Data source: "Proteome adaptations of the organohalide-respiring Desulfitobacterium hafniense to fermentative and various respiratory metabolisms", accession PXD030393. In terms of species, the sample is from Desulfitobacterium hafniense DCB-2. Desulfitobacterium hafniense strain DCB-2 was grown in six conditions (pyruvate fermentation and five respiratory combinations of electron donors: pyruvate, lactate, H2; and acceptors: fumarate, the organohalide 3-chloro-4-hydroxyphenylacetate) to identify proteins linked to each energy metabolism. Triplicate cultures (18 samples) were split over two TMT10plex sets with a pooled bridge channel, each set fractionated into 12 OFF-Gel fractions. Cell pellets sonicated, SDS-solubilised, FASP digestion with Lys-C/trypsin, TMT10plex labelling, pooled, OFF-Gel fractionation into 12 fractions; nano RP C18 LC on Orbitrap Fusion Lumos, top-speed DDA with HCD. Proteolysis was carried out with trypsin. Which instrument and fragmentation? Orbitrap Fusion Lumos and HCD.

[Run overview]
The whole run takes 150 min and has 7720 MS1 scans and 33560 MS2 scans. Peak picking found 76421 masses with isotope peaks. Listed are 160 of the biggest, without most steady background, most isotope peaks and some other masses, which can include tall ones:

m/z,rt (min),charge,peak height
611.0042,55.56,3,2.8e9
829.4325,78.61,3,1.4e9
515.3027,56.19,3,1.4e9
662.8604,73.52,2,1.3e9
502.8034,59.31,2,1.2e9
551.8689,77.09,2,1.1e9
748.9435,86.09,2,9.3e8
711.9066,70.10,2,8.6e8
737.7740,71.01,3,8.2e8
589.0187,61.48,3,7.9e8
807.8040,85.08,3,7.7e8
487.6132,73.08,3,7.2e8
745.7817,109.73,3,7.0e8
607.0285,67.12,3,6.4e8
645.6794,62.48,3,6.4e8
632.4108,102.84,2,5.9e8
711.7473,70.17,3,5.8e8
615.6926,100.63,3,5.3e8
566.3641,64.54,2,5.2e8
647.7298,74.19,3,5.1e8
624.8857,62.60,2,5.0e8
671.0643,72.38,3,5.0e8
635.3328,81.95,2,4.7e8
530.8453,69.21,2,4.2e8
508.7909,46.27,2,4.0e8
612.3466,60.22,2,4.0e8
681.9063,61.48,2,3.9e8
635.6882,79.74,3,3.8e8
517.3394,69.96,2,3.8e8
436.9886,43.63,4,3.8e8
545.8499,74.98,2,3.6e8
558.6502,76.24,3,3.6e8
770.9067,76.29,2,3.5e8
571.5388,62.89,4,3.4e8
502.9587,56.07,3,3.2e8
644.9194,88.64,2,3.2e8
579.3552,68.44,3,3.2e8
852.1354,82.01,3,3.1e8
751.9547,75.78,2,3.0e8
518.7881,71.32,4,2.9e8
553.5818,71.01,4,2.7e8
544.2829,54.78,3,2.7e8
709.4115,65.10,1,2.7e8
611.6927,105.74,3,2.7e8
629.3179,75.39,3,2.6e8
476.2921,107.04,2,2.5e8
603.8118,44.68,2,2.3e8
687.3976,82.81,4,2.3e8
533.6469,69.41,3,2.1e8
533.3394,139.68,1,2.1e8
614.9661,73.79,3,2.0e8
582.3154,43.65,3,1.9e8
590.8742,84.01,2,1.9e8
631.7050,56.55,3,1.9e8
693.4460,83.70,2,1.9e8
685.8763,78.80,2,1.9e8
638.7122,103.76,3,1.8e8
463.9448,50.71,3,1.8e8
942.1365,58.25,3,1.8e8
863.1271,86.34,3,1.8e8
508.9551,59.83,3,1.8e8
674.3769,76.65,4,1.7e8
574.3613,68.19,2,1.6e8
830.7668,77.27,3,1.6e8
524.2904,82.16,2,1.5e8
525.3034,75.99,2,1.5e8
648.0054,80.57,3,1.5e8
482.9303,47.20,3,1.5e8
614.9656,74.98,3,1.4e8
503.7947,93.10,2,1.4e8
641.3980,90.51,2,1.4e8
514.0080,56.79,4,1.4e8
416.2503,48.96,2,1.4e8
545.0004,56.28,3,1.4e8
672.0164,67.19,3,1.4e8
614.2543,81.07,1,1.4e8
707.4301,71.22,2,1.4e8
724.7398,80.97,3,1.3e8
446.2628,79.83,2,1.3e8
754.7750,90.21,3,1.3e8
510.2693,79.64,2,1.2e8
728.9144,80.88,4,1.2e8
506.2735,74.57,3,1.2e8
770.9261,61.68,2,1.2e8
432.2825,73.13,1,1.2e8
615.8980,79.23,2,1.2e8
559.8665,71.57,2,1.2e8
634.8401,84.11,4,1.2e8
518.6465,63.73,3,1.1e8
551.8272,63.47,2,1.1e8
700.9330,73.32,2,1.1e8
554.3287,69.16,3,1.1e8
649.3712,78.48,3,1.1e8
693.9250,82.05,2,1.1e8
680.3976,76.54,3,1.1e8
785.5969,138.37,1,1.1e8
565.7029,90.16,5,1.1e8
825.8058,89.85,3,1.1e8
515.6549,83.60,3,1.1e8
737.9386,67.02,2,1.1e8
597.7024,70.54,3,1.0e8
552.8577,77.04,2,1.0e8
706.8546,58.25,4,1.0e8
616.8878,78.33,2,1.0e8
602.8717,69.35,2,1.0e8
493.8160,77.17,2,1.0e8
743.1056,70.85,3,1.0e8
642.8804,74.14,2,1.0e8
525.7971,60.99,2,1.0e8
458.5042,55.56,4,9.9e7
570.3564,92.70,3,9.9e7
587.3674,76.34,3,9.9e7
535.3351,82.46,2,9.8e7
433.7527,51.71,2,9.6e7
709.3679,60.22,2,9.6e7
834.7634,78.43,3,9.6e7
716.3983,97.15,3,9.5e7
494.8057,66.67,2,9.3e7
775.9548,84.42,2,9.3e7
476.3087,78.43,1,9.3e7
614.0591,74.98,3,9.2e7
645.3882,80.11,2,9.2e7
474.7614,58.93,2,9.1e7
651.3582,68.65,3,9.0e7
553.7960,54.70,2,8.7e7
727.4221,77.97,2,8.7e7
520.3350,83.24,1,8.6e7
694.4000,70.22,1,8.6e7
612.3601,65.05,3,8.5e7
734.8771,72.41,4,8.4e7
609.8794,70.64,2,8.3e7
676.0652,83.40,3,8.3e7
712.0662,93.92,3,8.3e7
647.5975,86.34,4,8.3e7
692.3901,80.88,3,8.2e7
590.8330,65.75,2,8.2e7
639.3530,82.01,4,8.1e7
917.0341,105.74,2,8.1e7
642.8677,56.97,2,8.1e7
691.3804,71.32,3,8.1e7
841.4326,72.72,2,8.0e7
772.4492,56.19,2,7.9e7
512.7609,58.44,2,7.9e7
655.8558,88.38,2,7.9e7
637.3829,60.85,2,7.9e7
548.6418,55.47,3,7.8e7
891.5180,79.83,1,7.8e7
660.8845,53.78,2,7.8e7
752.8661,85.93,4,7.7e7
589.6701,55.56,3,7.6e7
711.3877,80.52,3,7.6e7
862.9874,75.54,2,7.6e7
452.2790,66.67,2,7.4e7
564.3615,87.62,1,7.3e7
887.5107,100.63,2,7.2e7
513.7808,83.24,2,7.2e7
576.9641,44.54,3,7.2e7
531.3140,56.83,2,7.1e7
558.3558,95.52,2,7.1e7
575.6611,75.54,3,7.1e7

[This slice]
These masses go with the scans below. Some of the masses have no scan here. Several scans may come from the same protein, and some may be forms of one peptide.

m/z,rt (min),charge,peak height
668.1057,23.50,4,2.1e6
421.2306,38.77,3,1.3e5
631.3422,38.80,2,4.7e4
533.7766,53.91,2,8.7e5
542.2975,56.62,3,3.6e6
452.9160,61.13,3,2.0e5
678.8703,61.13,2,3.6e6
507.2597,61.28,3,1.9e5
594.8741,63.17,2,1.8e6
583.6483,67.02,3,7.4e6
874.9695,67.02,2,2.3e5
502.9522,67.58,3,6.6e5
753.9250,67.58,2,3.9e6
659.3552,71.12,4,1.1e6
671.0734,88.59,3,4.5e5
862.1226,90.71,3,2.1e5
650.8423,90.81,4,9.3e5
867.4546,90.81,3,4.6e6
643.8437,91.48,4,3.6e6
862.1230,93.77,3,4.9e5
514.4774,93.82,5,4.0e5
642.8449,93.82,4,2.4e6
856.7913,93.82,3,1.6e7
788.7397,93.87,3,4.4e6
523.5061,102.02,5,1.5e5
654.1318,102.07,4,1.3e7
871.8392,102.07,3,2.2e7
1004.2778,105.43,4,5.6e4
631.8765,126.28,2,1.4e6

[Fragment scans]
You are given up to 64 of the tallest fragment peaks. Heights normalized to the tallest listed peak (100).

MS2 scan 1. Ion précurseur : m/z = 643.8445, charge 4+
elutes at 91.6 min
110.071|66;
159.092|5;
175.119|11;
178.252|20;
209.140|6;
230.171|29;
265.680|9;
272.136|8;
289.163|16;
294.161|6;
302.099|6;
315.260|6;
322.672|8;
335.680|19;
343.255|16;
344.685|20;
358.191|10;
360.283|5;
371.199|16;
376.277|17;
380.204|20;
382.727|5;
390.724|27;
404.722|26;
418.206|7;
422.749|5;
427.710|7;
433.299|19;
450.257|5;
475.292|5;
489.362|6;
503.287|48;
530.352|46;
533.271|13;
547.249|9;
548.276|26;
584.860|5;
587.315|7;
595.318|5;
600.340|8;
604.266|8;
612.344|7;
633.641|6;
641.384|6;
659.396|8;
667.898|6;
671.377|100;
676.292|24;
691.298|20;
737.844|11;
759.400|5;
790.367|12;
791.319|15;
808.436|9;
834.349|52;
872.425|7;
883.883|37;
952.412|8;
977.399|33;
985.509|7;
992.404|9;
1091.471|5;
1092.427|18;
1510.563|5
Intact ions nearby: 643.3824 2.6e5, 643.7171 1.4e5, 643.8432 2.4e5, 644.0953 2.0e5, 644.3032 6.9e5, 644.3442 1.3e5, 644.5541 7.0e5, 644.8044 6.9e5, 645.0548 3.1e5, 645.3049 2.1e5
Match: [+229.1629]-HNNW[+3.9949]SLSTDEGVNLLEPGK[+229.1629]
Assignment confidence: tentative
Protein: Glutamine synthetase catalytic region (Dhaf_1327, B8G265), if the peptide is right
Fragment matches:
376.277 → y1
433.299 → y2
530.352 → y3
265.680 → y3²⁺
659.396 → y4
595.318 → b3
872.425 → b5
985.509 → b6
737.844 → b11²⁺
641.384 → y4-H2O
427.710 → b5-H2O²⁺
302.099 → int DEG
110.071 → immonium H
159.092 → immonium W
230.171 → tag ion

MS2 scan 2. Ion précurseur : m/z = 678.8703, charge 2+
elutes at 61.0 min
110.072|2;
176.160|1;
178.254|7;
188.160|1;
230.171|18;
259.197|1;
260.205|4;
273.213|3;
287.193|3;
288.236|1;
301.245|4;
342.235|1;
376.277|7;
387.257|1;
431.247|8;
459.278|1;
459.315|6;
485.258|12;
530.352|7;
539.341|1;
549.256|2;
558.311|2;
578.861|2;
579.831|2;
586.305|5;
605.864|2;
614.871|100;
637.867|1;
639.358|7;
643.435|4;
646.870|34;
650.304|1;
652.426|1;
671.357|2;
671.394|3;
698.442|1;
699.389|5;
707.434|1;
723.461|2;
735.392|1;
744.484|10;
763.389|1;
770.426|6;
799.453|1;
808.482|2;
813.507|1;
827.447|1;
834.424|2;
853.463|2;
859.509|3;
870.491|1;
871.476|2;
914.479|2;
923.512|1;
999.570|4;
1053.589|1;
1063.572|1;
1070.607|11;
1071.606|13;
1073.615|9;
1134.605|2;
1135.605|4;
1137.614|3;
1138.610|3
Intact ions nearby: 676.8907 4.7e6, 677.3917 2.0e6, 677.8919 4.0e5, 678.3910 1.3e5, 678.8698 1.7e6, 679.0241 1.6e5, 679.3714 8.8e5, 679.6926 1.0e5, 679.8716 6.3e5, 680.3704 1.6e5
Match: [+229.1629]-GM[+15.9949]DTLAM[+15.9949]K[+229.1629]
Assignment confidence: fairly confident
Protein: Serine hydroxymethyltransferase (glyA, B8FZ69)
Fragment matches:
376.277 → y1
707.434 → y4
808.482 → y5
923.512 → y6
287.193 → b1
549.256 → b3
650.304 → b4
763.389 → b5
834.424 → b6
459.315 → y2-CH4SO
530.352 → y3-CH4SO
643.435 → y4-CH4SO
744.484 → y5-CH4SO
859.509 → y6-CH4SO
485.258 → b3-CH4SO
586.305 → b4-CH4SO
699.389 → b5-CH4SO
770.426 → b6-CH4SO
259.197 → a1
735.392 → a5
646.870 → prec-CH4SO²⁺
230.171 → tag ion

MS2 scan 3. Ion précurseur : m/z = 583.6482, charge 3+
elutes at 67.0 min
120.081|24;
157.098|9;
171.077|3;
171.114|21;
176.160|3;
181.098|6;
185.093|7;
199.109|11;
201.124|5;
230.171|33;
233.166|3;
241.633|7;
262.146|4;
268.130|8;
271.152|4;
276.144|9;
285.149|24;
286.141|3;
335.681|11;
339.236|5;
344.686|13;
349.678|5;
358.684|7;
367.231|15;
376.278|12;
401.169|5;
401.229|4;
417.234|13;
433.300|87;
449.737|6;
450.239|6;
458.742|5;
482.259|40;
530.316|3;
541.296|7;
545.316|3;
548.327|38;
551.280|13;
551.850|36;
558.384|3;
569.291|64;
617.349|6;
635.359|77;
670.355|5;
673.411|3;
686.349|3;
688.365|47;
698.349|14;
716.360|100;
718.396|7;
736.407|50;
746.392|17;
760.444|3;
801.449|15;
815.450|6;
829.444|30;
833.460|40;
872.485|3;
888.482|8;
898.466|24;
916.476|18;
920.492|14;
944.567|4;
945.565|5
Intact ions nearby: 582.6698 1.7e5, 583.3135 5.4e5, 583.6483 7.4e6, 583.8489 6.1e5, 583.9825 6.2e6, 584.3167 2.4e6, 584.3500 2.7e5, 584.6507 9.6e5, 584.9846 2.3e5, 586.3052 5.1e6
Match: [+229.1629]-HDSFISPTSDGK[+229.1629]
Assignment confidence: confident
Protein: Glutamine synthetase catalytic region (Dhaf_1327, B8G265)
Fragment matches:
376.278 → y1
433.300 → y2
548.327 → y3
635.359 → y4
736.407 → y5
833.460 → y6
417.234 → y6²⁺
920.492 → y7
367.231 → b1
482.259 → b2
241.633 → b2²⁺
569.291 → b3
285.149 → b3²⁺
716.360 → b4
358.684 → b4²⁺
829.444 → b5
916.476 → b6
458.742 → b6²⁺
530.316 → y3-H2O
617.349 → y4-H2O
718.396 → y5-H2O
815.450 → y6-H2O
551.280 → b3-H2O
276.144 → b3-H2O²⁺
698.349 → b4-H2O
349.678 → b4-H2O²⁺
898.466 → b6-H2O
449.737 → b6-H2O²⁺
339.236 → a1
541.296 → a3
688.365 → a4
801.449 → a5
888.482 → a6
157.098 → int SP-CO
171.114 → int PT-CO
181.098 → int PT-H2O
185.093 → int SP
199.109 → int PT
201.124 → int IS
268.130 → int SPT-H2O
286.141 → int SPT
401.169 → int PTSD
120.081 → immonium F
230.171 → tag ion
450.239 → b6-H2O²⁺+i

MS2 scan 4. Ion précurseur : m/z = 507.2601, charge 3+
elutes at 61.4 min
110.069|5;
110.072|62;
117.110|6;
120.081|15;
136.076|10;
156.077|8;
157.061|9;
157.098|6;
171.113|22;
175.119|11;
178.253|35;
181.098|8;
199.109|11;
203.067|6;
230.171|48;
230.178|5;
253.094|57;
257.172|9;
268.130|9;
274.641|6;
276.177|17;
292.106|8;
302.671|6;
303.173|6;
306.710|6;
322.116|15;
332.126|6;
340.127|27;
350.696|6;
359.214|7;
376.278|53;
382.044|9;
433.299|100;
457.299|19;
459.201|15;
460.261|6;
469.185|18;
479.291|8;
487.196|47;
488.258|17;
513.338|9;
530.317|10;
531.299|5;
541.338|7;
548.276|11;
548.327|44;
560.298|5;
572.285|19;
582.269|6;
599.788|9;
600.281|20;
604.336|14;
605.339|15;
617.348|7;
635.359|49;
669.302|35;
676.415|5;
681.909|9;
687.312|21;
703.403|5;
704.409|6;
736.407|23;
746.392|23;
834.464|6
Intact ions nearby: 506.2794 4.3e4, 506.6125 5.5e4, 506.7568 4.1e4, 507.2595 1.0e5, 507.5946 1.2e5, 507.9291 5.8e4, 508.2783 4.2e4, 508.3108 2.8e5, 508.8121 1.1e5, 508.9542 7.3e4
Against scan 3, the neutral mass is about 229.16 Da lighter. The peaks in common include scan 3's y1, y2, y3, y4 and y5. Shifted by that mass: that scan's b2 to 253.094, b3 to 340.127, b4 to 487.196, b5 to 600.281, b6 to 687.312.
Match: HDSFISPTSDGK[+229.1629]
Assignment confidence: confident
Protein: Glutamine synthetase catalytic region (Dhaf_1327, B8G265)
Fragment matches:
376.278 → y1
433.299 → y2
548.327 → y3
635.359 → y4
736.407 → y5
253.094 → b2
340.127 → b3
487.196 → b4
600.281 → b5
687.312 → b6
530.317 → y3-H2O
531.299 → y3-NH3
617.348 → y4-H2O
322.116 → b3-H2O
469.185 → b4-H2O
582.269 → b5-H2O
669.302 → b6-H2O
459.201 → a4
572.285 → a5
171.113 → int PT-CO
181.098 → int PT-H2O
199.109 → int PT
203.067 → int DS
110.072 → immonium H
120.081 → immonium F
230.171 → tag ion

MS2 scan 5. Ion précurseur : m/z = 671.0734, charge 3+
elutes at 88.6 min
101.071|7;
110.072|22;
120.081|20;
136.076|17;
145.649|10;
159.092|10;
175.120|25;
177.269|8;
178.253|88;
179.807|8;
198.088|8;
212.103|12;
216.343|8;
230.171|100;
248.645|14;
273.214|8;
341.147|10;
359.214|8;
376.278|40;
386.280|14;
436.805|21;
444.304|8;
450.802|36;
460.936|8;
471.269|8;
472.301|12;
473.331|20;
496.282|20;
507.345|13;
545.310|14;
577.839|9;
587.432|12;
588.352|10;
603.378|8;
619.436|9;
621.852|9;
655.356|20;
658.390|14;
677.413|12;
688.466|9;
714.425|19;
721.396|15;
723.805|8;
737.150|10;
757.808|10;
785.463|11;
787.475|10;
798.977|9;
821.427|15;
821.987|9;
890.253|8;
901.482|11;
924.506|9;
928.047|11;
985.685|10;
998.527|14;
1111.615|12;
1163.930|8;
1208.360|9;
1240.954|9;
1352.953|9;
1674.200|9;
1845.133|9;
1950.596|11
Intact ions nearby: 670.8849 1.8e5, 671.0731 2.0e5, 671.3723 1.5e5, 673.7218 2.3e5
Match: [+229.1629]-K[+229.1629]IAELPNEIEVAAR
Assignment confidence: confident
Protein: Arginine--tRNA ligase (argS, B8FZ89)
Fragment matches:
175.120 → y1
545.310 → y5
658.390 → y6
901.482 → y8
998.527 → y9
1111.615 → y10
587.432 → b1
386.280 → b3²⁺
450.802 → b4²⁺
507.345 → b5²⁺
677.413 → b8²⁺
230.171 → tag ion

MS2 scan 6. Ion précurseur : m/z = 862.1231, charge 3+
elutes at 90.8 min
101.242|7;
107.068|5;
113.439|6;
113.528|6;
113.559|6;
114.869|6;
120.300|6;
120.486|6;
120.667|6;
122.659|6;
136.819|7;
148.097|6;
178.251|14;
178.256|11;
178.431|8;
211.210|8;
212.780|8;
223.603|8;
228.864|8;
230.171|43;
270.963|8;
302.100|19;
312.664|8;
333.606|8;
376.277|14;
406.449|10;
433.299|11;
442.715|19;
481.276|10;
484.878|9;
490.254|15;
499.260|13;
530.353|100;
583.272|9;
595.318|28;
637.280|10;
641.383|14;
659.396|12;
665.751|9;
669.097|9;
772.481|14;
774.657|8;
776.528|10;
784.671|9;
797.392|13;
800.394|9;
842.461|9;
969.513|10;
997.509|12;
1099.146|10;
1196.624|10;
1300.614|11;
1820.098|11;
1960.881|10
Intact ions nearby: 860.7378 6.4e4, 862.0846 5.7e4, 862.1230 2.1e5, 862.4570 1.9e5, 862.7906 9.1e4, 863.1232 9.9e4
Match: [+229.1629]-HNNW[+15.9949]SLSTDEGVNLLEPGK[+229.1629]
Assignment confidence: fairly confident
Protein: Glutamine synthetase catalytic region (Dhaf_1327, B8G265)
Fragment matches:
376.277 → y1
433.299 → y2
530.353 → y3
659.396 → y4
772.481 → y5
481.276 → b2
595.318 → b3
797.392 → b4
442.715 → b5²⁺
997.509 → b6
499.260 → b6²⁺
1300.614 → b9
641.383 → y4-H2O
842.461 → y14-NH3²⁺
490.254 → b6-H2O²⁺
969.513 → a6
302.100 → int DEG
230.171 → tag ion

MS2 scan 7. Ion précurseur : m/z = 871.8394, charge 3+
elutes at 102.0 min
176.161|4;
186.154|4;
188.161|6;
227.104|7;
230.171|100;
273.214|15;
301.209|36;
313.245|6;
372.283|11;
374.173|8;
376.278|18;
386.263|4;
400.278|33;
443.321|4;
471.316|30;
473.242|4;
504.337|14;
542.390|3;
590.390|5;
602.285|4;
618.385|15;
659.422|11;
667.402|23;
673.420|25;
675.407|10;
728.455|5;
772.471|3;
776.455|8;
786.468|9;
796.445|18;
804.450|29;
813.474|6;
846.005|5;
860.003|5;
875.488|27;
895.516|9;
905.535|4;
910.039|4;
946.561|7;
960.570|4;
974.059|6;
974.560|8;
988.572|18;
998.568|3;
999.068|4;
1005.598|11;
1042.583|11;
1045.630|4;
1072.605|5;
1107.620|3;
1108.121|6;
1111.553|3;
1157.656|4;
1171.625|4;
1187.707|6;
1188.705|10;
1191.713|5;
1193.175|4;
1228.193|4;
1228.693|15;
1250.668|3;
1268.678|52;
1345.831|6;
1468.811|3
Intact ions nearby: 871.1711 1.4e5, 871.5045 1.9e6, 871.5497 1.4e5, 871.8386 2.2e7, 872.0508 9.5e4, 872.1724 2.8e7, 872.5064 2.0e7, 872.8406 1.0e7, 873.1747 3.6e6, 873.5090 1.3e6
Match: [+229.1629]-AVAFGEALK[+229.1629]PEFVEYQK[+229.1629]
Assignment confidence: confident
Protein: Serine hydroxymethyltransferase (glyA, B8FZ69)
Fragment matches:
376.278 → y1
504.337 → y2
667.402 → y3
796.445 → y4
895.516 → y5
1042.583 → y6
1171.625 → y7
1268.678 → y8
813.474 → y9²⁺
905.535 → y11²⁺
998.568 → y13²⁺
1107.620 → y15²⁺
301.209 → b1
400.278 → b2
471.316 → b3
618.385 → b4
675.407 → b5
804.450 → b6
875.488 → b7
988.572 → b8
1345.831 → b9
673.420 → b9²⁺
786.468 → b11²⁺
860.003 → b12²⁺
974.059 → b14²⁺
1250.668 → y8-H2O
273.214 → a1
372.283 → a2
443.321 → a3
590.390 → a4
776.455 → a6
960.570 → a8
227.104 → int PE
374.173 → int PEF
473.242 → int PEFV
542.390 → int ALK[+229.1629]
602.285 → int PEFVE
230.171 → tag ion
974.560 → b14²⁺+i
999.068 → y13²⁺+i
1108.121 → y15²⁺+i

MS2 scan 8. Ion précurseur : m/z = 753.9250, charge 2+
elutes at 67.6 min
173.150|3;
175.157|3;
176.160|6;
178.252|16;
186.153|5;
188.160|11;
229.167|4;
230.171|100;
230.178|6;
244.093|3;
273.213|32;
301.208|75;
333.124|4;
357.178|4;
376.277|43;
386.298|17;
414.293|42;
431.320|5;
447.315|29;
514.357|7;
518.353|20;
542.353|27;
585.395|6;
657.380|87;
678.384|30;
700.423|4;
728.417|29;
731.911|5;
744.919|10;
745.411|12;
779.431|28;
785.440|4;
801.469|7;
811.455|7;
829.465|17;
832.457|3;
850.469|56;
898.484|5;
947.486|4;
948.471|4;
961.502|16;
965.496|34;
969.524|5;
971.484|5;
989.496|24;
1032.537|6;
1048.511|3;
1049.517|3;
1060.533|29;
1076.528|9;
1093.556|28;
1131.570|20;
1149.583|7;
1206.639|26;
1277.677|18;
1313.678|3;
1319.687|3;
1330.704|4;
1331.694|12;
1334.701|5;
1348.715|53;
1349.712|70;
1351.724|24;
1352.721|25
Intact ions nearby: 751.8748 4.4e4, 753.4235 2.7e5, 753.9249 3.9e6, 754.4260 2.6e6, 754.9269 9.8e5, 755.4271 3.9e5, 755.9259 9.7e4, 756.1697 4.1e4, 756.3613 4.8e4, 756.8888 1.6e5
Match: [+229.1629]-ALQDATC[+57.0215]AAK[+229.1629]
Assignment confidence: confident
Protein: Glutamine synthetase catalytic region (Dhaf_1327, B8G265)
Fragment matches:
376.277 → y1
447.315 → y2
518.353 → y3
678.384 → y4
779.431 → y5
850.469 → y6
965.496 → y7
1093.556 → y8
1206.639 → y9
301.208 → b1
414.293 → b2
542.353 → b3
657.380 → b4
728.417 → b5
829.465 → b6
989.496 → b7
1060.533 → b8
1131.570 → b9
832.457 → y6-H2O
947.486 → y7-H2O
948.471 → y7-NH3
1076.528 → y8-NH3
811.455 → b6-H2O
971.484 → b7-H2O
273.213 → a1
386.298 → a2
514.357 → a3
700.423 → a5
801.469 → a6
961.502 → a7
1032.537 → a8
744.919 → prec-H2O²⁺
745.411 → prec-NH3²⁺
244.093 → int QD
333.124 → int ATC[+57.0215]
357.178 → int LQD
230.171 → tag ion

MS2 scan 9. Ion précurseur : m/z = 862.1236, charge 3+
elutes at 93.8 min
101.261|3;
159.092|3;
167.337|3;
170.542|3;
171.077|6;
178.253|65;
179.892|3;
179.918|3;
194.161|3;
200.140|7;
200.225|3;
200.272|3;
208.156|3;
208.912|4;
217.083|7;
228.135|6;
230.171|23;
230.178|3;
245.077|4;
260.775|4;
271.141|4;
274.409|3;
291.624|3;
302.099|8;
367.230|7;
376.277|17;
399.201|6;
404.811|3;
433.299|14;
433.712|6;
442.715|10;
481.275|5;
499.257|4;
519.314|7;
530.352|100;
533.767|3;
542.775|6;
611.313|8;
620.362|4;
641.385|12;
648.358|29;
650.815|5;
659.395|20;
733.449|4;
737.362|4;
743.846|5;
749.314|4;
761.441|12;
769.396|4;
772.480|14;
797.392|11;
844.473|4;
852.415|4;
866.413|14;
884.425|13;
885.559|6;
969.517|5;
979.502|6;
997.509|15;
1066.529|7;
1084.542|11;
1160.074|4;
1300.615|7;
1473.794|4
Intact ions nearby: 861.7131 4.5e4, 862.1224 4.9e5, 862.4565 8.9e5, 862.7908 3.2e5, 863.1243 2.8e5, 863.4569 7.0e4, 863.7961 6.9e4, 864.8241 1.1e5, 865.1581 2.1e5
Match: [+229.1629]-HNNW[+15.9949]SLSTDEGVNLLEPGK[+229.1629]
Assignment confidence: tentative
Protein: Glutamine synthetase catalytic region (Dhaf_1327, B8G265), if the peptide is right
Fragment matches:
376.277 → y1
433.299 → y2
530.352 → y3
659.395 → y4
772.480 → y5
885.559 → y6
367.230 → b1
481.275 → b2
797.392 → b4
399.201 → b4²⁺
884.425 → b5
442.715 → b5²⁺
997.509 → b6
499.257 → b6²⁺
1084.542 → b7
542.775 → b7²⁺
1300.615 → b9
650.815 → b9²⁺
743.846 → b11²⁺
641.385 → y4-H2O
866.413 → b5-H2O
433.712 → b5-H2O²⁺
979.502 → b6-H2O
1066.529 → b7-H2O
533.767 → b7-H2O²⁺
769.396 → a4
969.517 → a6
200.140 → int NL-CO
217.083 → int TD
228.135 → int NL
245.077 → int DE
271.141 → int GVN
302.099 → int DEG
159.092 → immonium W
230.171 → tag ion

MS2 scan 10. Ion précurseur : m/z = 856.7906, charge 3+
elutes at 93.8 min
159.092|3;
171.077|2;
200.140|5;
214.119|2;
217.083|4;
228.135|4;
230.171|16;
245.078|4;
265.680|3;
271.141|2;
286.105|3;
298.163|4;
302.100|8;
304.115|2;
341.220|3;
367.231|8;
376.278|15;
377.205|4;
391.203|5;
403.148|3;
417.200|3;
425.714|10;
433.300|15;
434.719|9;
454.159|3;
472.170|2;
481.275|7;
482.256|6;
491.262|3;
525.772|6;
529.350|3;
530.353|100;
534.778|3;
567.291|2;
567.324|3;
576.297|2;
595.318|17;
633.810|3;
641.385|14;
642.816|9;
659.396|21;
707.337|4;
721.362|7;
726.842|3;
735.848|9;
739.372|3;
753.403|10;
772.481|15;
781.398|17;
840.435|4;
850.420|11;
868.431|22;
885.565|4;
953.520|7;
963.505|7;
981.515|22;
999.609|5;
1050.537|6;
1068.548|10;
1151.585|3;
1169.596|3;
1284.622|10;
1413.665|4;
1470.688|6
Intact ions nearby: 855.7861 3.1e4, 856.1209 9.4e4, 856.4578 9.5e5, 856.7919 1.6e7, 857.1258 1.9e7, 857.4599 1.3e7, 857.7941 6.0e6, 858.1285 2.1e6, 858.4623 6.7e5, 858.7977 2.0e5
Compared with scan 6, the neutral mass is about 16.00 Da lighter. Recurring here: scan 6's b2, b3, y1, y2, y3, y4 and y5. Shifted by that mass, divided by the ion's charge: that scan's b4 to 781.398, b5²⁺ to 434.719, b6 to 981.515, b6²⁺ to 491.262, b9 to 1284.622.
Match: [+229.1629]-HNNWSLSTDEGVNLLEPGK[+229.1629]
Assignment confidence: confident
Protein: Glutamine synthetase catalytic region (Dhaf_1327, B8G265)
Fragment matches:
376.278 → y1
433.300 → y2
530.353 → y3
265.680 → y3²⁺
659.396 → y4
772.481 → y5
885.565 → y6
999.609 → y7
367.231 → b1
481.275 → b2
595.318 → b3
298.163 → b3²⁺
781.398 → b4
391.203 → b4²⁺
868.431 → b5
434.719 → b5²⁺
981.515 → b6
491.262 → b6²⁺
1068.548 → b7
534.778 → b7²⁺
1169.596 → b8
1284.622 → b9
642.816 → b9²⁺
1413.665 → b10
707.337 → b10²⁺
1470.688 → b11
735.848 → b11²⁺
641.385 → y4-H2O
850.420 → b5-H2O
425.714 → b5-H2O²⁺
963.505 → b6-H2O
482.256 → b6-H2O²⁺
1050.537 → b7-H2O
525.772 → b7-H2O²⁺
1151.585 → b8-H2O
576.297 → b8-H2O²⁺
633.810 → b9-H2O²⁺
726.842 → b11-H2O²⁺
567.324 → a3
753.403 → a4
840.435 → a5
953.520 → a6
200.140 → int NL-CO
214.119 → int VN
217.083 → int TD
228.135 → int NL
245.078 → int DE
271.141 → int GVN
286.105 → int STD-H2O
302.100 → int DEG
304.115 → int STD
341.220 → int NLL
403.148 → int TDEG
417.200 → int LSTD
159.092 → immonium W
230.171 → tag ion

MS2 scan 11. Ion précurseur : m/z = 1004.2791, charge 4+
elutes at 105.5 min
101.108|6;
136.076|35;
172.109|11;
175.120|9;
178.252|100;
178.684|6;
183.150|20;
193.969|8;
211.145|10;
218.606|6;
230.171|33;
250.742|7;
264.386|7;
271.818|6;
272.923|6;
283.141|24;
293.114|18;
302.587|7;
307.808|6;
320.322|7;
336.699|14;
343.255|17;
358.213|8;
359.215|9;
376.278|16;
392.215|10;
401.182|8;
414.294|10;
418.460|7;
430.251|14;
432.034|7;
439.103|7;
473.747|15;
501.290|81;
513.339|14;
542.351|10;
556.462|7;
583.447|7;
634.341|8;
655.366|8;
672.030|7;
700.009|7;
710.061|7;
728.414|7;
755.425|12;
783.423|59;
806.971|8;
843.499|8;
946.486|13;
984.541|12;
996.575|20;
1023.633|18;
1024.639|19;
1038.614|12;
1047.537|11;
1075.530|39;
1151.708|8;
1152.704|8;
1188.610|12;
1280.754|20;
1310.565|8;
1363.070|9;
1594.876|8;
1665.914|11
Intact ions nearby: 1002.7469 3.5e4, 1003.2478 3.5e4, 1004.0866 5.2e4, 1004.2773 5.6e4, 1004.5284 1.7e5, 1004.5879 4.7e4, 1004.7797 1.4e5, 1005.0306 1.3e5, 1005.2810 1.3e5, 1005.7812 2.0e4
Match: [+229.1629]-EAAPGQYEIAPIFTSTNIATDHNQIIM[+15.9949]DTLHK[+229.1629]
Assignment confidence: fairly confident
Protein: Glutamine synthetase catalytic region (Dhaf_1327, B8G265)
Fragment matches:
376.278 → y1
513.339 → y2
1594.876 → y11
359.215 → b1
430.251 → b2
501.290 → b3
655.366 → b5
783.423 → b6
946.486 → b7
1075.530 → b8
1188.610 → b9
1038.614 → y7-CH4SO
1151.708 → y8-CH4SO
755.425 → a6
1047.537 → a8
283.141 → int PGQ
358.213 → int PIF
136.076 → immonium Y
230.171 → tag ion
1152.704 → y8-CH4SO+i

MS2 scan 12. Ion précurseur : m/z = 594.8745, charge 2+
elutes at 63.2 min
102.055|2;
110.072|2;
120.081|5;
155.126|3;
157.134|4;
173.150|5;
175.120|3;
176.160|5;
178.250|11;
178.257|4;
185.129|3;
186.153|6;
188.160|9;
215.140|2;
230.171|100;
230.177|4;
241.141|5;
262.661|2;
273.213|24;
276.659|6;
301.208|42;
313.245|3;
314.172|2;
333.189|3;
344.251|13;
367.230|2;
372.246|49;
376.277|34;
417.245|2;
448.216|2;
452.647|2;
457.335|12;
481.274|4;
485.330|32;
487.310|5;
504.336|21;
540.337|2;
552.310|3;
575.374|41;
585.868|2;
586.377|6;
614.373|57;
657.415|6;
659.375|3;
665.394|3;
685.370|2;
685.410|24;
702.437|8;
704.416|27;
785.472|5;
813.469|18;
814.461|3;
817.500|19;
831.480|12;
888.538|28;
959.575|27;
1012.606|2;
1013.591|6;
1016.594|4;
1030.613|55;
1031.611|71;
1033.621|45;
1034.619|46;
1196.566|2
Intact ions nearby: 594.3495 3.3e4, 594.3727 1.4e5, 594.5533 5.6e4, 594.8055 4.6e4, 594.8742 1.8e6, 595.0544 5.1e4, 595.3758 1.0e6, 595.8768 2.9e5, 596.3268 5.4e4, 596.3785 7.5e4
Match: [+229.1629]-AALEAQK[+229.1629]
Assignment confidence: confident
Protein: Arginine--tRNA ligase (argS, B8FZ89)
Fragment matches:
376.277 → y1
504.336 → y2
575.374 → y3
704.416 → y4
817.500 → y5
888.538 → y6
301.208 → b1
372.246 → b2
485.330 → b3
614.373 → b4
685.410 → b5
813.469 → b6
487.310 → y2-NH3
273.213 → a1
344.251 → a2
457.335 → a3
586.377 → a4
657.415 → a5
785.472 → a6
585.868 → prec-H2O²⁺
157.134 → int AL-CO
185.129 → int AL
314.172 → int ALE
102.055 → immonium E
230.171 → tag ion

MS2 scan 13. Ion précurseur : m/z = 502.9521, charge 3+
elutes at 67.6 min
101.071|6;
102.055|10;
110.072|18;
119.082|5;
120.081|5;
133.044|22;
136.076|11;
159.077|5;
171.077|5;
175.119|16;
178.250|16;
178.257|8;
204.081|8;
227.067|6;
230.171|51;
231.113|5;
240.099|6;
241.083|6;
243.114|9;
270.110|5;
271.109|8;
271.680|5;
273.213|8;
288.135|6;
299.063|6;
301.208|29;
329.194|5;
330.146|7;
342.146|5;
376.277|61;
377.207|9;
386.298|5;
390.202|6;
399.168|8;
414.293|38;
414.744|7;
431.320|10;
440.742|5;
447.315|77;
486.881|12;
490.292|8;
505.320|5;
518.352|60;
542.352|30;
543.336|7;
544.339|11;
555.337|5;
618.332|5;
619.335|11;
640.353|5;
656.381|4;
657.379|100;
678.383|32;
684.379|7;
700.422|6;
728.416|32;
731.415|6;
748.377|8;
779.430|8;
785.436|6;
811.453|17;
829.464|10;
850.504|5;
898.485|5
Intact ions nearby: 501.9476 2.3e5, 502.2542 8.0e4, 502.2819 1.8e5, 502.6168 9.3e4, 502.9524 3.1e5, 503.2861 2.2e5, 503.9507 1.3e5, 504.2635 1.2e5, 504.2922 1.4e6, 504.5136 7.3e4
The same neutral mass as scan 8, in a different charge state and at about the same time. The peaks in common include scan 8's b4, b5, b6, y1, y2, y3, y4 and y5.
Match: [+229.1629]-ALQDATC[+57.0215]AAK[+229.1629]
Assignment confidence: confident
Protein: Glutamine synthetase catalytic region (Dhaf_1327, B8G265)
Fragment matches:
376.277 → y1
447.315 → y2
518.352 → y3
678.383 → y4
779.430 → y5
301.208 → b1
414.293 → b2
542.352 → b3
657.379 → b4
728.416 → b5
829.464 → b6
640.353 → b4-NH3
811.453 → b6-H2O
273.213 → a1
386.298 → a2
700.422 → a5
101.071 → immonium Q
133.044 → immonium C(cam)
230.171 → tag ion

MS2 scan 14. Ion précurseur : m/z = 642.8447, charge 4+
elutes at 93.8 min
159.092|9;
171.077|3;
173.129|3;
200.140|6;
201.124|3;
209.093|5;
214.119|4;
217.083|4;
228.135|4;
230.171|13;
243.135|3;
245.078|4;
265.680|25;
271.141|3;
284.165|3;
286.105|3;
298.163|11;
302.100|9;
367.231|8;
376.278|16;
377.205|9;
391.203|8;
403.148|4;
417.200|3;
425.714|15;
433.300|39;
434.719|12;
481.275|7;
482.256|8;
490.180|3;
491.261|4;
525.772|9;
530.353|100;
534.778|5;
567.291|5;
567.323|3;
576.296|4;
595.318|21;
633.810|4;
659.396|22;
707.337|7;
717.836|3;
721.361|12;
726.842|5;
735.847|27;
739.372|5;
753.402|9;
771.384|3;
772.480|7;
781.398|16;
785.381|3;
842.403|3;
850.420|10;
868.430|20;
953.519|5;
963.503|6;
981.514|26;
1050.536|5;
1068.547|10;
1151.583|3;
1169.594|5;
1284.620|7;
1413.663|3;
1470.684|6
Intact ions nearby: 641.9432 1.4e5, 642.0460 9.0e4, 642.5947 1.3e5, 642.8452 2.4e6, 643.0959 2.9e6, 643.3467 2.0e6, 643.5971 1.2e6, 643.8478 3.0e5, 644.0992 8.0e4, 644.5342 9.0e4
Same neutral mass as scan 10, in a different charge state and at about the same time. Recurring here: that scan's b11, b11²⁺, y1, y2, y3, y3²⁺, y4 and y5.
Match: [+229.1629]-HNNWSLSTDEGVNLLEPGK[+229.1629]
Assignment confidence: confident
Protein: Glutamine synthetase catalytic region (Dhaf_1327, B8G265)
Fragment matches:
376.278 → y1
433.300 → y2
530.353 → y3
265.680 → y3²⁺
659.396 → y4
772.480 → y5
367.231 → b1
481.275 → b2
595.318 → b3
298.163 → b3²⁺
781.398 → b4
391.203 → b4²⁺
868.430 → b5
434.719 → b5²⁺
981.514 → b6
491.261 → b6²⁺
1068.547 → b7
534.778 → b7²⁺
1169.594 → b8
1284.620 → b9
1413.663 → b10
707.337 → b10²⁺
1470.684 → b11
735.847 → b11²⁺
785.381 → b12²⁺
842.403 → b13²⁺
850.420 → b5-H2O
425.714 → b5-H2O²⁺
963.503 → b6-H2O
482.256 → b6-H2O²⁺
1050.536 → b7-H2O
525.772 → b7-H2O²⁺
1151.583 → b8-H2O
576.296 → b8-H2O²⁺
633.810 → b9-H2O²⁺
726.842 → b11-H2O²⁺
567.323 → a3
753.402 → a4
953.519 → a6
173.129 → int SL-CO
200.140 → int NL-CO
201.124 → int SL
214.119 → int VN
217.083 → int TD
228.135 → int NL
243.135 → int LE
245.078 → int DE
271.141 → int GVN
302.100 → int DEG
403.148 → int TDEG
417.200 → int LSTD
159.092 → immonium W
230.171 → tag ion

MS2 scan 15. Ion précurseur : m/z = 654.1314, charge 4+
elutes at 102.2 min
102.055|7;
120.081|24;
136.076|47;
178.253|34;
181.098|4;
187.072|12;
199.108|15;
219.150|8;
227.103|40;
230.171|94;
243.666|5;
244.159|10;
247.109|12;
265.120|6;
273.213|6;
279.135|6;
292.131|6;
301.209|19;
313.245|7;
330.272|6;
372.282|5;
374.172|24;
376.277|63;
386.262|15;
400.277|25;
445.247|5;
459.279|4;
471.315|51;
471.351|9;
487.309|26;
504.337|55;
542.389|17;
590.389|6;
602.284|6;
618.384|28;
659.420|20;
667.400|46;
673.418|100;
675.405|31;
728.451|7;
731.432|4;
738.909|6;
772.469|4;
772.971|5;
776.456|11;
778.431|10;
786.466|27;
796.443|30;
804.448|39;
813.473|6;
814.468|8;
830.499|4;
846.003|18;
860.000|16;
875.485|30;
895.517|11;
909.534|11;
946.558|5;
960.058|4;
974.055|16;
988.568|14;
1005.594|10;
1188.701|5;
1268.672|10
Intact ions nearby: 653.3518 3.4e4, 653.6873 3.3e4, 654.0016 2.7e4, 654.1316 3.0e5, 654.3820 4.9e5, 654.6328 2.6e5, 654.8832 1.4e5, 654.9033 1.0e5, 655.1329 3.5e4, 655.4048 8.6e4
The same neutral mass as scan 7, at another charge and at about the same time. Shared peaks include that scan's b14²⁺, y1, y2, y3, y4, y5, y8 and y9²⁺.
Match: [+229.1629]-AVAFGEALK[+229.1629]PEFVEYQK[+229.1629]
Assignment confidence: confident
Protein: Serine hydroxymethyltransferase (glyA, B8FZ69)
Fragment matches:
376.277 → y1
504.337 → y2
667.400 → y3
796.443 → y4
895.517 → y5
1268.672 → y8
813.473 → y9²⁺
301.209 → b1
400.277 → b2
471.315 → b3
618.384 → b4
675.405 → b5
804.448 → b6
875.485 → b7
988.568 → b8
673.418 → b9²⁺
786.466 → b11²⁺
860.000 → b12²⁺
909.534 → b13²⁺
974.055 → b14²⁺
487.309 → y2-NH3
244.159 → y2-NH3²⁺
778.431 → y4-H2O
273.213 → a1
372.282 → a2
590.389 → a4
776.456 → a6
187.072 → int GE
199.108 → int PE-CO
227.103 → int PE
292.131 → int YQ
374.172 → int PEF
471.351 → int LK[+229.1629]
542.389 → int ALK[+229.1629]
602.284 → int PEFVE
731.432 → int K[+229.1629]PEF
102.055 → immonium E
120.081 → immonium F
136.076 → immonium Y
230.171 → tag ion

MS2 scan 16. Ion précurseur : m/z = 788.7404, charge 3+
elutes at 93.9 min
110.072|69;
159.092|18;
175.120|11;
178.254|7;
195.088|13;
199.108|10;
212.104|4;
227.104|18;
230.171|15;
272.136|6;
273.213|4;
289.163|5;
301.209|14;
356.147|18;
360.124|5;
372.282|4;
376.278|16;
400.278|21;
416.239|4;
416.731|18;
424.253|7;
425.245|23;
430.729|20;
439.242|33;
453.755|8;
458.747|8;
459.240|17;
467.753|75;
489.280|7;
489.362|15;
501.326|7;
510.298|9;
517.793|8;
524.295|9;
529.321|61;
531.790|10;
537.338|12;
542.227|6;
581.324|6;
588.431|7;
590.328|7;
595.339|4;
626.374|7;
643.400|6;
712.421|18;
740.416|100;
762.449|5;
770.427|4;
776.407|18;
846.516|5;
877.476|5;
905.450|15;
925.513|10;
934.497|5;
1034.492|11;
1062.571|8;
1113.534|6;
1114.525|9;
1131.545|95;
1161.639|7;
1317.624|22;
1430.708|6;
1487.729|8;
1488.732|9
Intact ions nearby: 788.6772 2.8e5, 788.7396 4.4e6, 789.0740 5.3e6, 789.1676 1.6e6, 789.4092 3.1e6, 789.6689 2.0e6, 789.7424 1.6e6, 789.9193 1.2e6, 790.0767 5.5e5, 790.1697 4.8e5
Match: [+229.1629]-AVEPNHGLWPEEWTSINR
Assignment confidence: confident
Protein: 4Fe-4S ferredoxin iron-sulfur binding domain protein (Dhaf_4620, B8FXM0)
Fragment matches:
175.120 → y1
289.163 → y2
489.280 → y4
590.328 → y5
776.407 → y6
905.450 → y7
1034.492 → y8
1131.545 → y9
1317.624 → y10
1430.708 → y11
1487.729 → y12
301.209 → b1
400.278 → b2
529.321 → b3
626.374 → b4
740.416 → b5
877.476 → b6
439.242 → b6²⁺
934.497 → b7
467.753 → b7²⁺
524.295 → b8²⁺
272.136 → y2-NH3
1113.534 → y9-H2O
1114.525 → y9-NH3
430.729 → b6-NH3²⁺
458.747 → b7-H2O²⁺
459.240 → b7-NH3²⁺
273.213 → a1
372.282 → a2
501.326 → a3
712.421 → a5
195.088 → int HG
199.108 → int EP-CO
212.104 → int PN
227.104 → int EP
356.147 → int PEE
542.227 → int WPEE
110.072 → immonium H
159.092 → immonium W
230.171 → tag ion
1488.732 → y12+i

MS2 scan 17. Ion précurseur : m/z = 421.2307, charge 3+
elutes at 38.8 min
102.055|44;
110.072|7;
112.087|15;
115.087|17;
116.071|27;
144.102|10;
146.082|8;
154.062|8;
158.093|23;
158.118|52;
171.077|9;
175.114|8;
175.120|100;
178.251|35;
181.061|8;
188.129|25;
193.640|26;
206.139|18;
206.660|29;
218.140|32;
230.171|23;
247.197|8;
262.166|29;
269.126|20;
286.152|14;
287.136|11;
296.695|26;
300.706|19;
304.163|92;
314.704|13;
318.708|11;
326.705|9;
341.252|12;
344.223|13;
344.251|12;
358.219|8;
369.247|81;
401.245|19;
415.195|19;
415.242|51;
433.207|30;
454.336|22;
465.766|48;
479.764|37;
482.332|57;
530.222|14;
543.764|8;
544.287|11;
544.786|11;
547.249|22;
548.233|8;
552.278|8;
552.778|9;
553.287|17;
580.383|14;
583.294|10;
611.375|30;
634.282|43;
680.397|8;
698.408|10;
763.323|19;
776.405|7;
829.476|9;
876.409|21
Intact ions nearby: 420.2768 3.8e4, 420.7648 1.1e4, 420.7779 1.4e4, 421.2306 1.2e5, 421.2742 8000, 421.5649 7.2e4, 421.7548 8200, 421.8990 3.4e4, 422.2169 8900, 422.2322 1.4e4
Match: [+229.1629]-RLQ[+0.9840]SNEER
Assignment confidence: confident
Protein: Arginine--tRNA ligase (argS, B8FZ89)
Fragment matches:
175.120 → y1
304.163 → y2
433.207 → y3
547.249 → y4
634.282 → y5
763.323 → y6
876.409 → y7
193.640 → b1²⁺
314.704 → b3²⁺
358.219 → b4²⁺
829.476 → b5
415.242 → b5²⁺
479.764 → b6²⁺
544.287 → b7²⁺
158.093 → y1-NH3
286.152 → y2-H2O
287.136 → y2-NH3
415.195 → y3-H2O
530.222 → y4-NH3
482.332 → b2-NH3
611.375 → b3-NH3
698.408 → b4-NH3
102.055 → immonium E
112.087 → immonium R-NH3
230.171 → tag ion
544.786 → b7²⁺+i

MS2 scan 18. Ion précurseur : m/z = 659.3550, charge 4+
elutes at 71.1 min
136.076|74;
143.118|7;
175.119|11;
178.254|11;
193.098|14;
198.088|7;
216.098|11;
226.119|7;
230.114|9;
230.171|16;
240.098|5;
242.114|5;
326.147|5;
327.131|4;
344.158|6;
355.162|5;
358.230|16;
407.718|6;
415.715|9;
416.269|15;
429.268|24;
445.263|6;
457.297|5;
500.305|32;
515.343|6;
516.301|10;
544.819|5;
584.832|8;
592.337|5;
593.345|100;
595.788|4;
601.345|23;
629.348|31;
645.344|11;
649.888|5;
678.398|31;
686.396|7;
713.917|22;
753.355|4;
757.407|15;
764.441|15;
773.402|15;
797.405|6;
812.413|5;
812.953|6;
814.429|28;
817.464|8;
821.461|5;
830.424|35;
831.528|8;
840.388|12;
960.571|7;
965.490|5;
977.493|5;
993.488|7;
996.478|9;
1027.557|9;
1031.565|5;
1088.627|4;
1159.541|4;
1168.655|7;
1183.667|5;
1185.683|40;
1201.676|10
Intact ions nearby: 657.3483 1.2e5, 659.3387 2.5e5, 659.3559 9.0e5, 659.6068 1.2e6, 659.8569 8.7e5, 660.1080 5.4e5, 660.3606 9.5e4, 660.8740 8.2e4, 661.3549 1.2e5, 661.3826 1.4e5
Match: none found

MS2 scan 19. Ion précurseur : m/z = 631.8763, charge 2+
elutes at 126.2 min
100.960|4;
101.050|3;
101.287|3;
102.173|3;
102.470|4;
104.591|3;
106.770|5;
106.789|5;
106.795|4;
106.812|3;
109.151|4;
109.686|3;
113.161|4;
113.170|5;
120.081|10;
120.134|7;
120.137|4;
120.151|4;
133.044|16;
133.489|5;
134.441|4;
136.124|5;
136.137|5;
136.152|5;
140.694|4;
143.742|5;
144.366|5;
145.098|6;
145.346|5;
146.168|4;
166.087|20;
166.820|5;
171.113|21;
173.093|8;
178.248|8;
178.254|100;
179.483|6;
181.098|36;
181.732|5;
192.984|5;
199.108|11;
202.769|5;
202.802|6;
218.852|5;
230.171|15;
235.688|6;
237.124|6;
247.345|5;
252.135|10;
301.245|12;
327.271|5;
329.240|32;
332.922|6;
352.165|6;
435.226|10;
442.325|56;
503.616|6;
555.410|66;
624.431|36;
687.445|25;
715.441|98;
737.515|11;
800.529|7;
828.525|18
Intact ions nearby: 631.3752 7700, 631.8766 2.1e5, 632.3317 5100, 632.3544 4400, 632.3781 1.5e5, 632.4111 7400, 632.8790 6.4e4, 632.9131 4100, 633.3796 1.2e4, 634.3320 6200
Match: [+229.1629]-VILC[+57.0215]IPTAF
Assignment confidence: confident
Protein: Glutamine synthetase catalytic region (Dhaf_1327, B8G265)
Fragment matches:
166.087 → y1
237.124 → y2
435.226 → y4
329.240 → b1
442.325 → b2
555.410 → b3
715.441 → b4
828.525 → b5
301.245 → a1
687.445 → a4
800.529 → a5
120.081 → immonium F
133.044 → immonium C(cam)
230.171 → tag ion

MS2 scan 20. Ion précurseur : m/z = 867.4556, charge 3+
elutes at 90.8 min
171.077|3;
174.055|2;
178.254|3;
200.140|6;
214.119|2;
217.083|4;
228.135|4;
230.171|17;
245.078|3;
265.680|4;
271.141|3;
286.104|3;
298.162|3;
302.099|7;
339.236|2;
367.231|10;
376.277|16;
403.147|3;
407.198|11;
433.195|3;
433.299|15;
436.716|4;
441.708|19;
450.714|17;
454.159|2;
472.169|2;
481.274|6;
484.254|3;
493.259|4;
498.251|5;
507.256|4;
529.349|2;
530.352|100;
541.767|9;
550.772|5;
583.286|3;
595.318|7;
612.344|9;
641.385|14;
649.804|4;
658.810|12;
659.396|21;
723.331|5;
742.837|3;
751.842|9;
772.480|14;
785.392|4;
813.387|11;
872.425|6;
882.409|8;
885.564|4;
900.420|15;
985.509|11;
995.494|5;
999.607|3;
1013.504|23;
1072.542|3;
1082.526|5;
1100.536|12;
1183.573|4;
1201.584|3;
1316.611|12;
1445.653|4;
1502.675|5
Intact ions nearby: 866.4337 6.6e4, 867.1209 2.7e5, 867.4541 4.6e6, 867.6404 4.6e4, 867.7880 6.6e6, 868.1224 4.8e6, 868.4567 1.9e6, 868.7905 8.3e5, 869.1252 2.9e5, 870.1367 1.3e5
Compared with scan 10, the neutral mass is about 31.99 Da heavier. The peaks in common include that scan's y1, y2, y3, y3²⁺, y4, y5, y6 and y7. Moved by the same mass, divided by the ion's charge: that scan's b4 to 813.387, b4²⁺ to 407.198, b5 to 900.420, b5²⁺ to 450.714, b6 to 1013.504.
Match: [+229.1629]-HNNW[+31.9898]SLSTDEGVNLLEPGK[+229.1629]
Assignment confidence: fairly confident
Protein: Glutamine synthetase catalytic region (Dhaf_1327, B8G265)
Fragment matches:
376.277 → y1
433.299 → y2
530.352 → y3
265.680 → y3²⁺
659.396 → y4
772.480 → y5
885.564 → y6
999.607 → y7
367.231 → b1
481.274 → b2
595.318 → b3
298.162 → b3²⁺
813.387 → b4
407.198 → b4²⁺
900.420 → b5
450.714 → b5²⁺
1013.504 → b6
507.256 → b6²⁺
1100.536 → b7
550.772 → b7²⁺
1201.584 → b8
1316.611 → b9
658.810 → b9²⁺
1445.653 → b10
723.331 → b10²⁺
1502.675 → b11
751.842 → b11²⁺
641.385 → y4-H2O
882.409 → b5-H2O
441.708 → b5-H2O²⁺
995.494 → b6-H2O
498.251 → b6-H2O²⁺
1082.526 → b7-H2O
541.767 → b7-H2O²⁺
1183.573 → b8-H2O
649.804 → b9-H2O²⁺
742.837 → b11-H2O²⁺
339.236 → a1
785.392 → a4
872.425 → a5
985.509 → a6
1072.542 → a7
200.140 → int NL-CO
214.119 → int VN
217.083 → int TD
228.135 → int NL
245.078 → int DE
271.141 → int GVN
302.099 → int DEG
403.147 → int TDEG
230.171 → tag ion

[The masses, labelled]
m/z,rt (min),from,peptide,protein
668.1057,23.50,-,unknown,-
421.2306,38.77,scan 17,[+229.1629]-RLQ[+0.9840]SNEER,argS
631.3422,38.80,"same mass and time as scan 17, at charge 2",[+229.1629]-RLQ[+0.9840]SNEER,argS
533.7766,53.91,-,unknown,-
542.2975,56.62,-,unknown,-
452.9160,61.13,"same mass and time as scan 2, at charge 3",[+229.1629]-GM[+15.9949]DTLAM[+15.9949]K[+229.1629],glyA
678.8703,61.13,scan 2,[+229.1629]-GM[+15.9949]DTLAM[+15.9949]K[+229.1629],glyA
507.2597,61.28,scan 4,HDSFISPTSDGK[+229.1629],Glutamine synthetase catalytic region (B8G265)
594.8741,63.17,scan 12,[+229.1629]-AALEAQK[+229.1629],argS
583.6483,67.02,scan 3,[+229.1629]-HDSFISPTSDGK[+229.1629],Glutamine synthetase catalytic region (B8G265)
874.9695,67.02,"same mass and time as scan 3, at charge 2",[+229.1629]-HDSFISPTSDGK[+229.1629],Glutamine synthetase catalytic region (B8G265)
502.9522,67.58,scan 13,[+229.1629]-ALQDATC[+57.0215]AAK[+229.1629],Glutamine synthetase catalytic region (B8G265)
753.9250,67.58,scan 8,[+229.1629]-ALQDATC[+57.0215]AAK[+229.1629],Glutamine synthetase catalytic region (B8G265)
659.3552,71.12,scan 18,unknown,-
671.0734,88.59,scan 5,[+229.1629]-K[+229.1629]IAELPNEIEVAAR,argS
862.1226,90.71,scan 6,[+229.1629]-HNNW[+15.9949]SLSTDEGVNLLEPGK[+229.1629],Glutamine synthetase catalytic region (B8G265)
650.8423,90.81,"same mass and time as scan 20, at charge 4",[+229.1629]-HNNW[+31.9898]SLSTDEGVNLLEPGK[+229.1629],Glutamine synthetase catalytic region (B8G265)
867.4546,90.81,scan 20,[+229.1629]-HNNW[+31.9898]SLSTDEGVNLLEPGK[+229.1629],Glutamine synthetase catalytic region (B8G265)
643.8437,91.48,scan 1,[+229.1629]-HNNW[+3.9949]SLSTDEGVNLLEPGK[+229.1629] (only a guess),"Glutamine synthetase catalytic region (B8G265), if the peptide is right"
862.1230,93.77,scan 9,[+229.1629]-HNNW[+15.9949]SLSTDEGVNLLEPGK[+229.1629] (only a guess),"Glutamine synthetase catalytic region (B8G265), if the peptide is right"
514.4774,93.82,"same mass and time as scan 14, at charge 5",[+229.1629]-HNNWSLSTDEGVNLLEPGK[+229.1629],Glutamine synthetase catalytic region (B8G265)
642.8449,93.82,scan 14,[+229.1629]-HNNWSLSTDEGVNLLEPGK[+229.1629],Glutamine synthetase catalytic region (B8G265)
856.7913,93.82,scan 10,[+229.1629]-HNNWSLSTDEGVNLLEPGK[+229.1629],Glutamine synthetase catalytic region (B8G265)
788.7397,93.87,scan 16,[+229.1629]-AVEPNHGLWPEEWTSINR,4Fe-4S ferredoxin iron-sulfur binding domain protein (B8FXM0)
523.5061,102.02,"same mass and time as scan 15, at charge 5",[+229.1629]-AVAFGEALK[+229.1629]PEFVEYQK[+229.1629],glyA
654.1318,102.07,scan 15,[+229.1629]-AVAFGEALK[+229.1629]PEFVEYQK[+229.1629],glyA
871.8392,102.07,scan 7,[+229.1629]-AVAFGEALK[+229.1629]PEFVEYQK[+229.1629],glyA
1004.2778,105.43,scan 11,[+229.1629]-EAAPGQYEIAPIFTSTNIATDHNQIIM[+15.9949]DTLHK[+229.1629],Glutamine synthetase catalytic region (B8G265)
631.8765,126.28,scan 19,[+229.1629]-VILC[+57.0215]IPTAF,Glutamine synthetase catalytic region (B8G265)

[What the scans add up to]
- Scans 2, 7 and 15: 2 peptides of Serine hydroxymethyltransferase (glyA, B8FZ69). These scans cover residues 271-287 and 371-378 of its 417 residues.
- Scans 3, 4, 6, 8, 10, 11, 13, 14, 19 and 20: 5 peptides of Glutamine synthetase catalytic region (Dhaf_1327, B8G265). These scans cover residues 75-86, 138-146, 264-295, 320-338 and 636-645 of its 697 residues. Scans 1 and 9 may belong here too.
- Scans 5, 12 and 17: 3 peptides of Arginine--tRNA ligase (argS, B8FZ89). These scans cover residues 18-24, 472-479 and 484-497 of its 561 residues.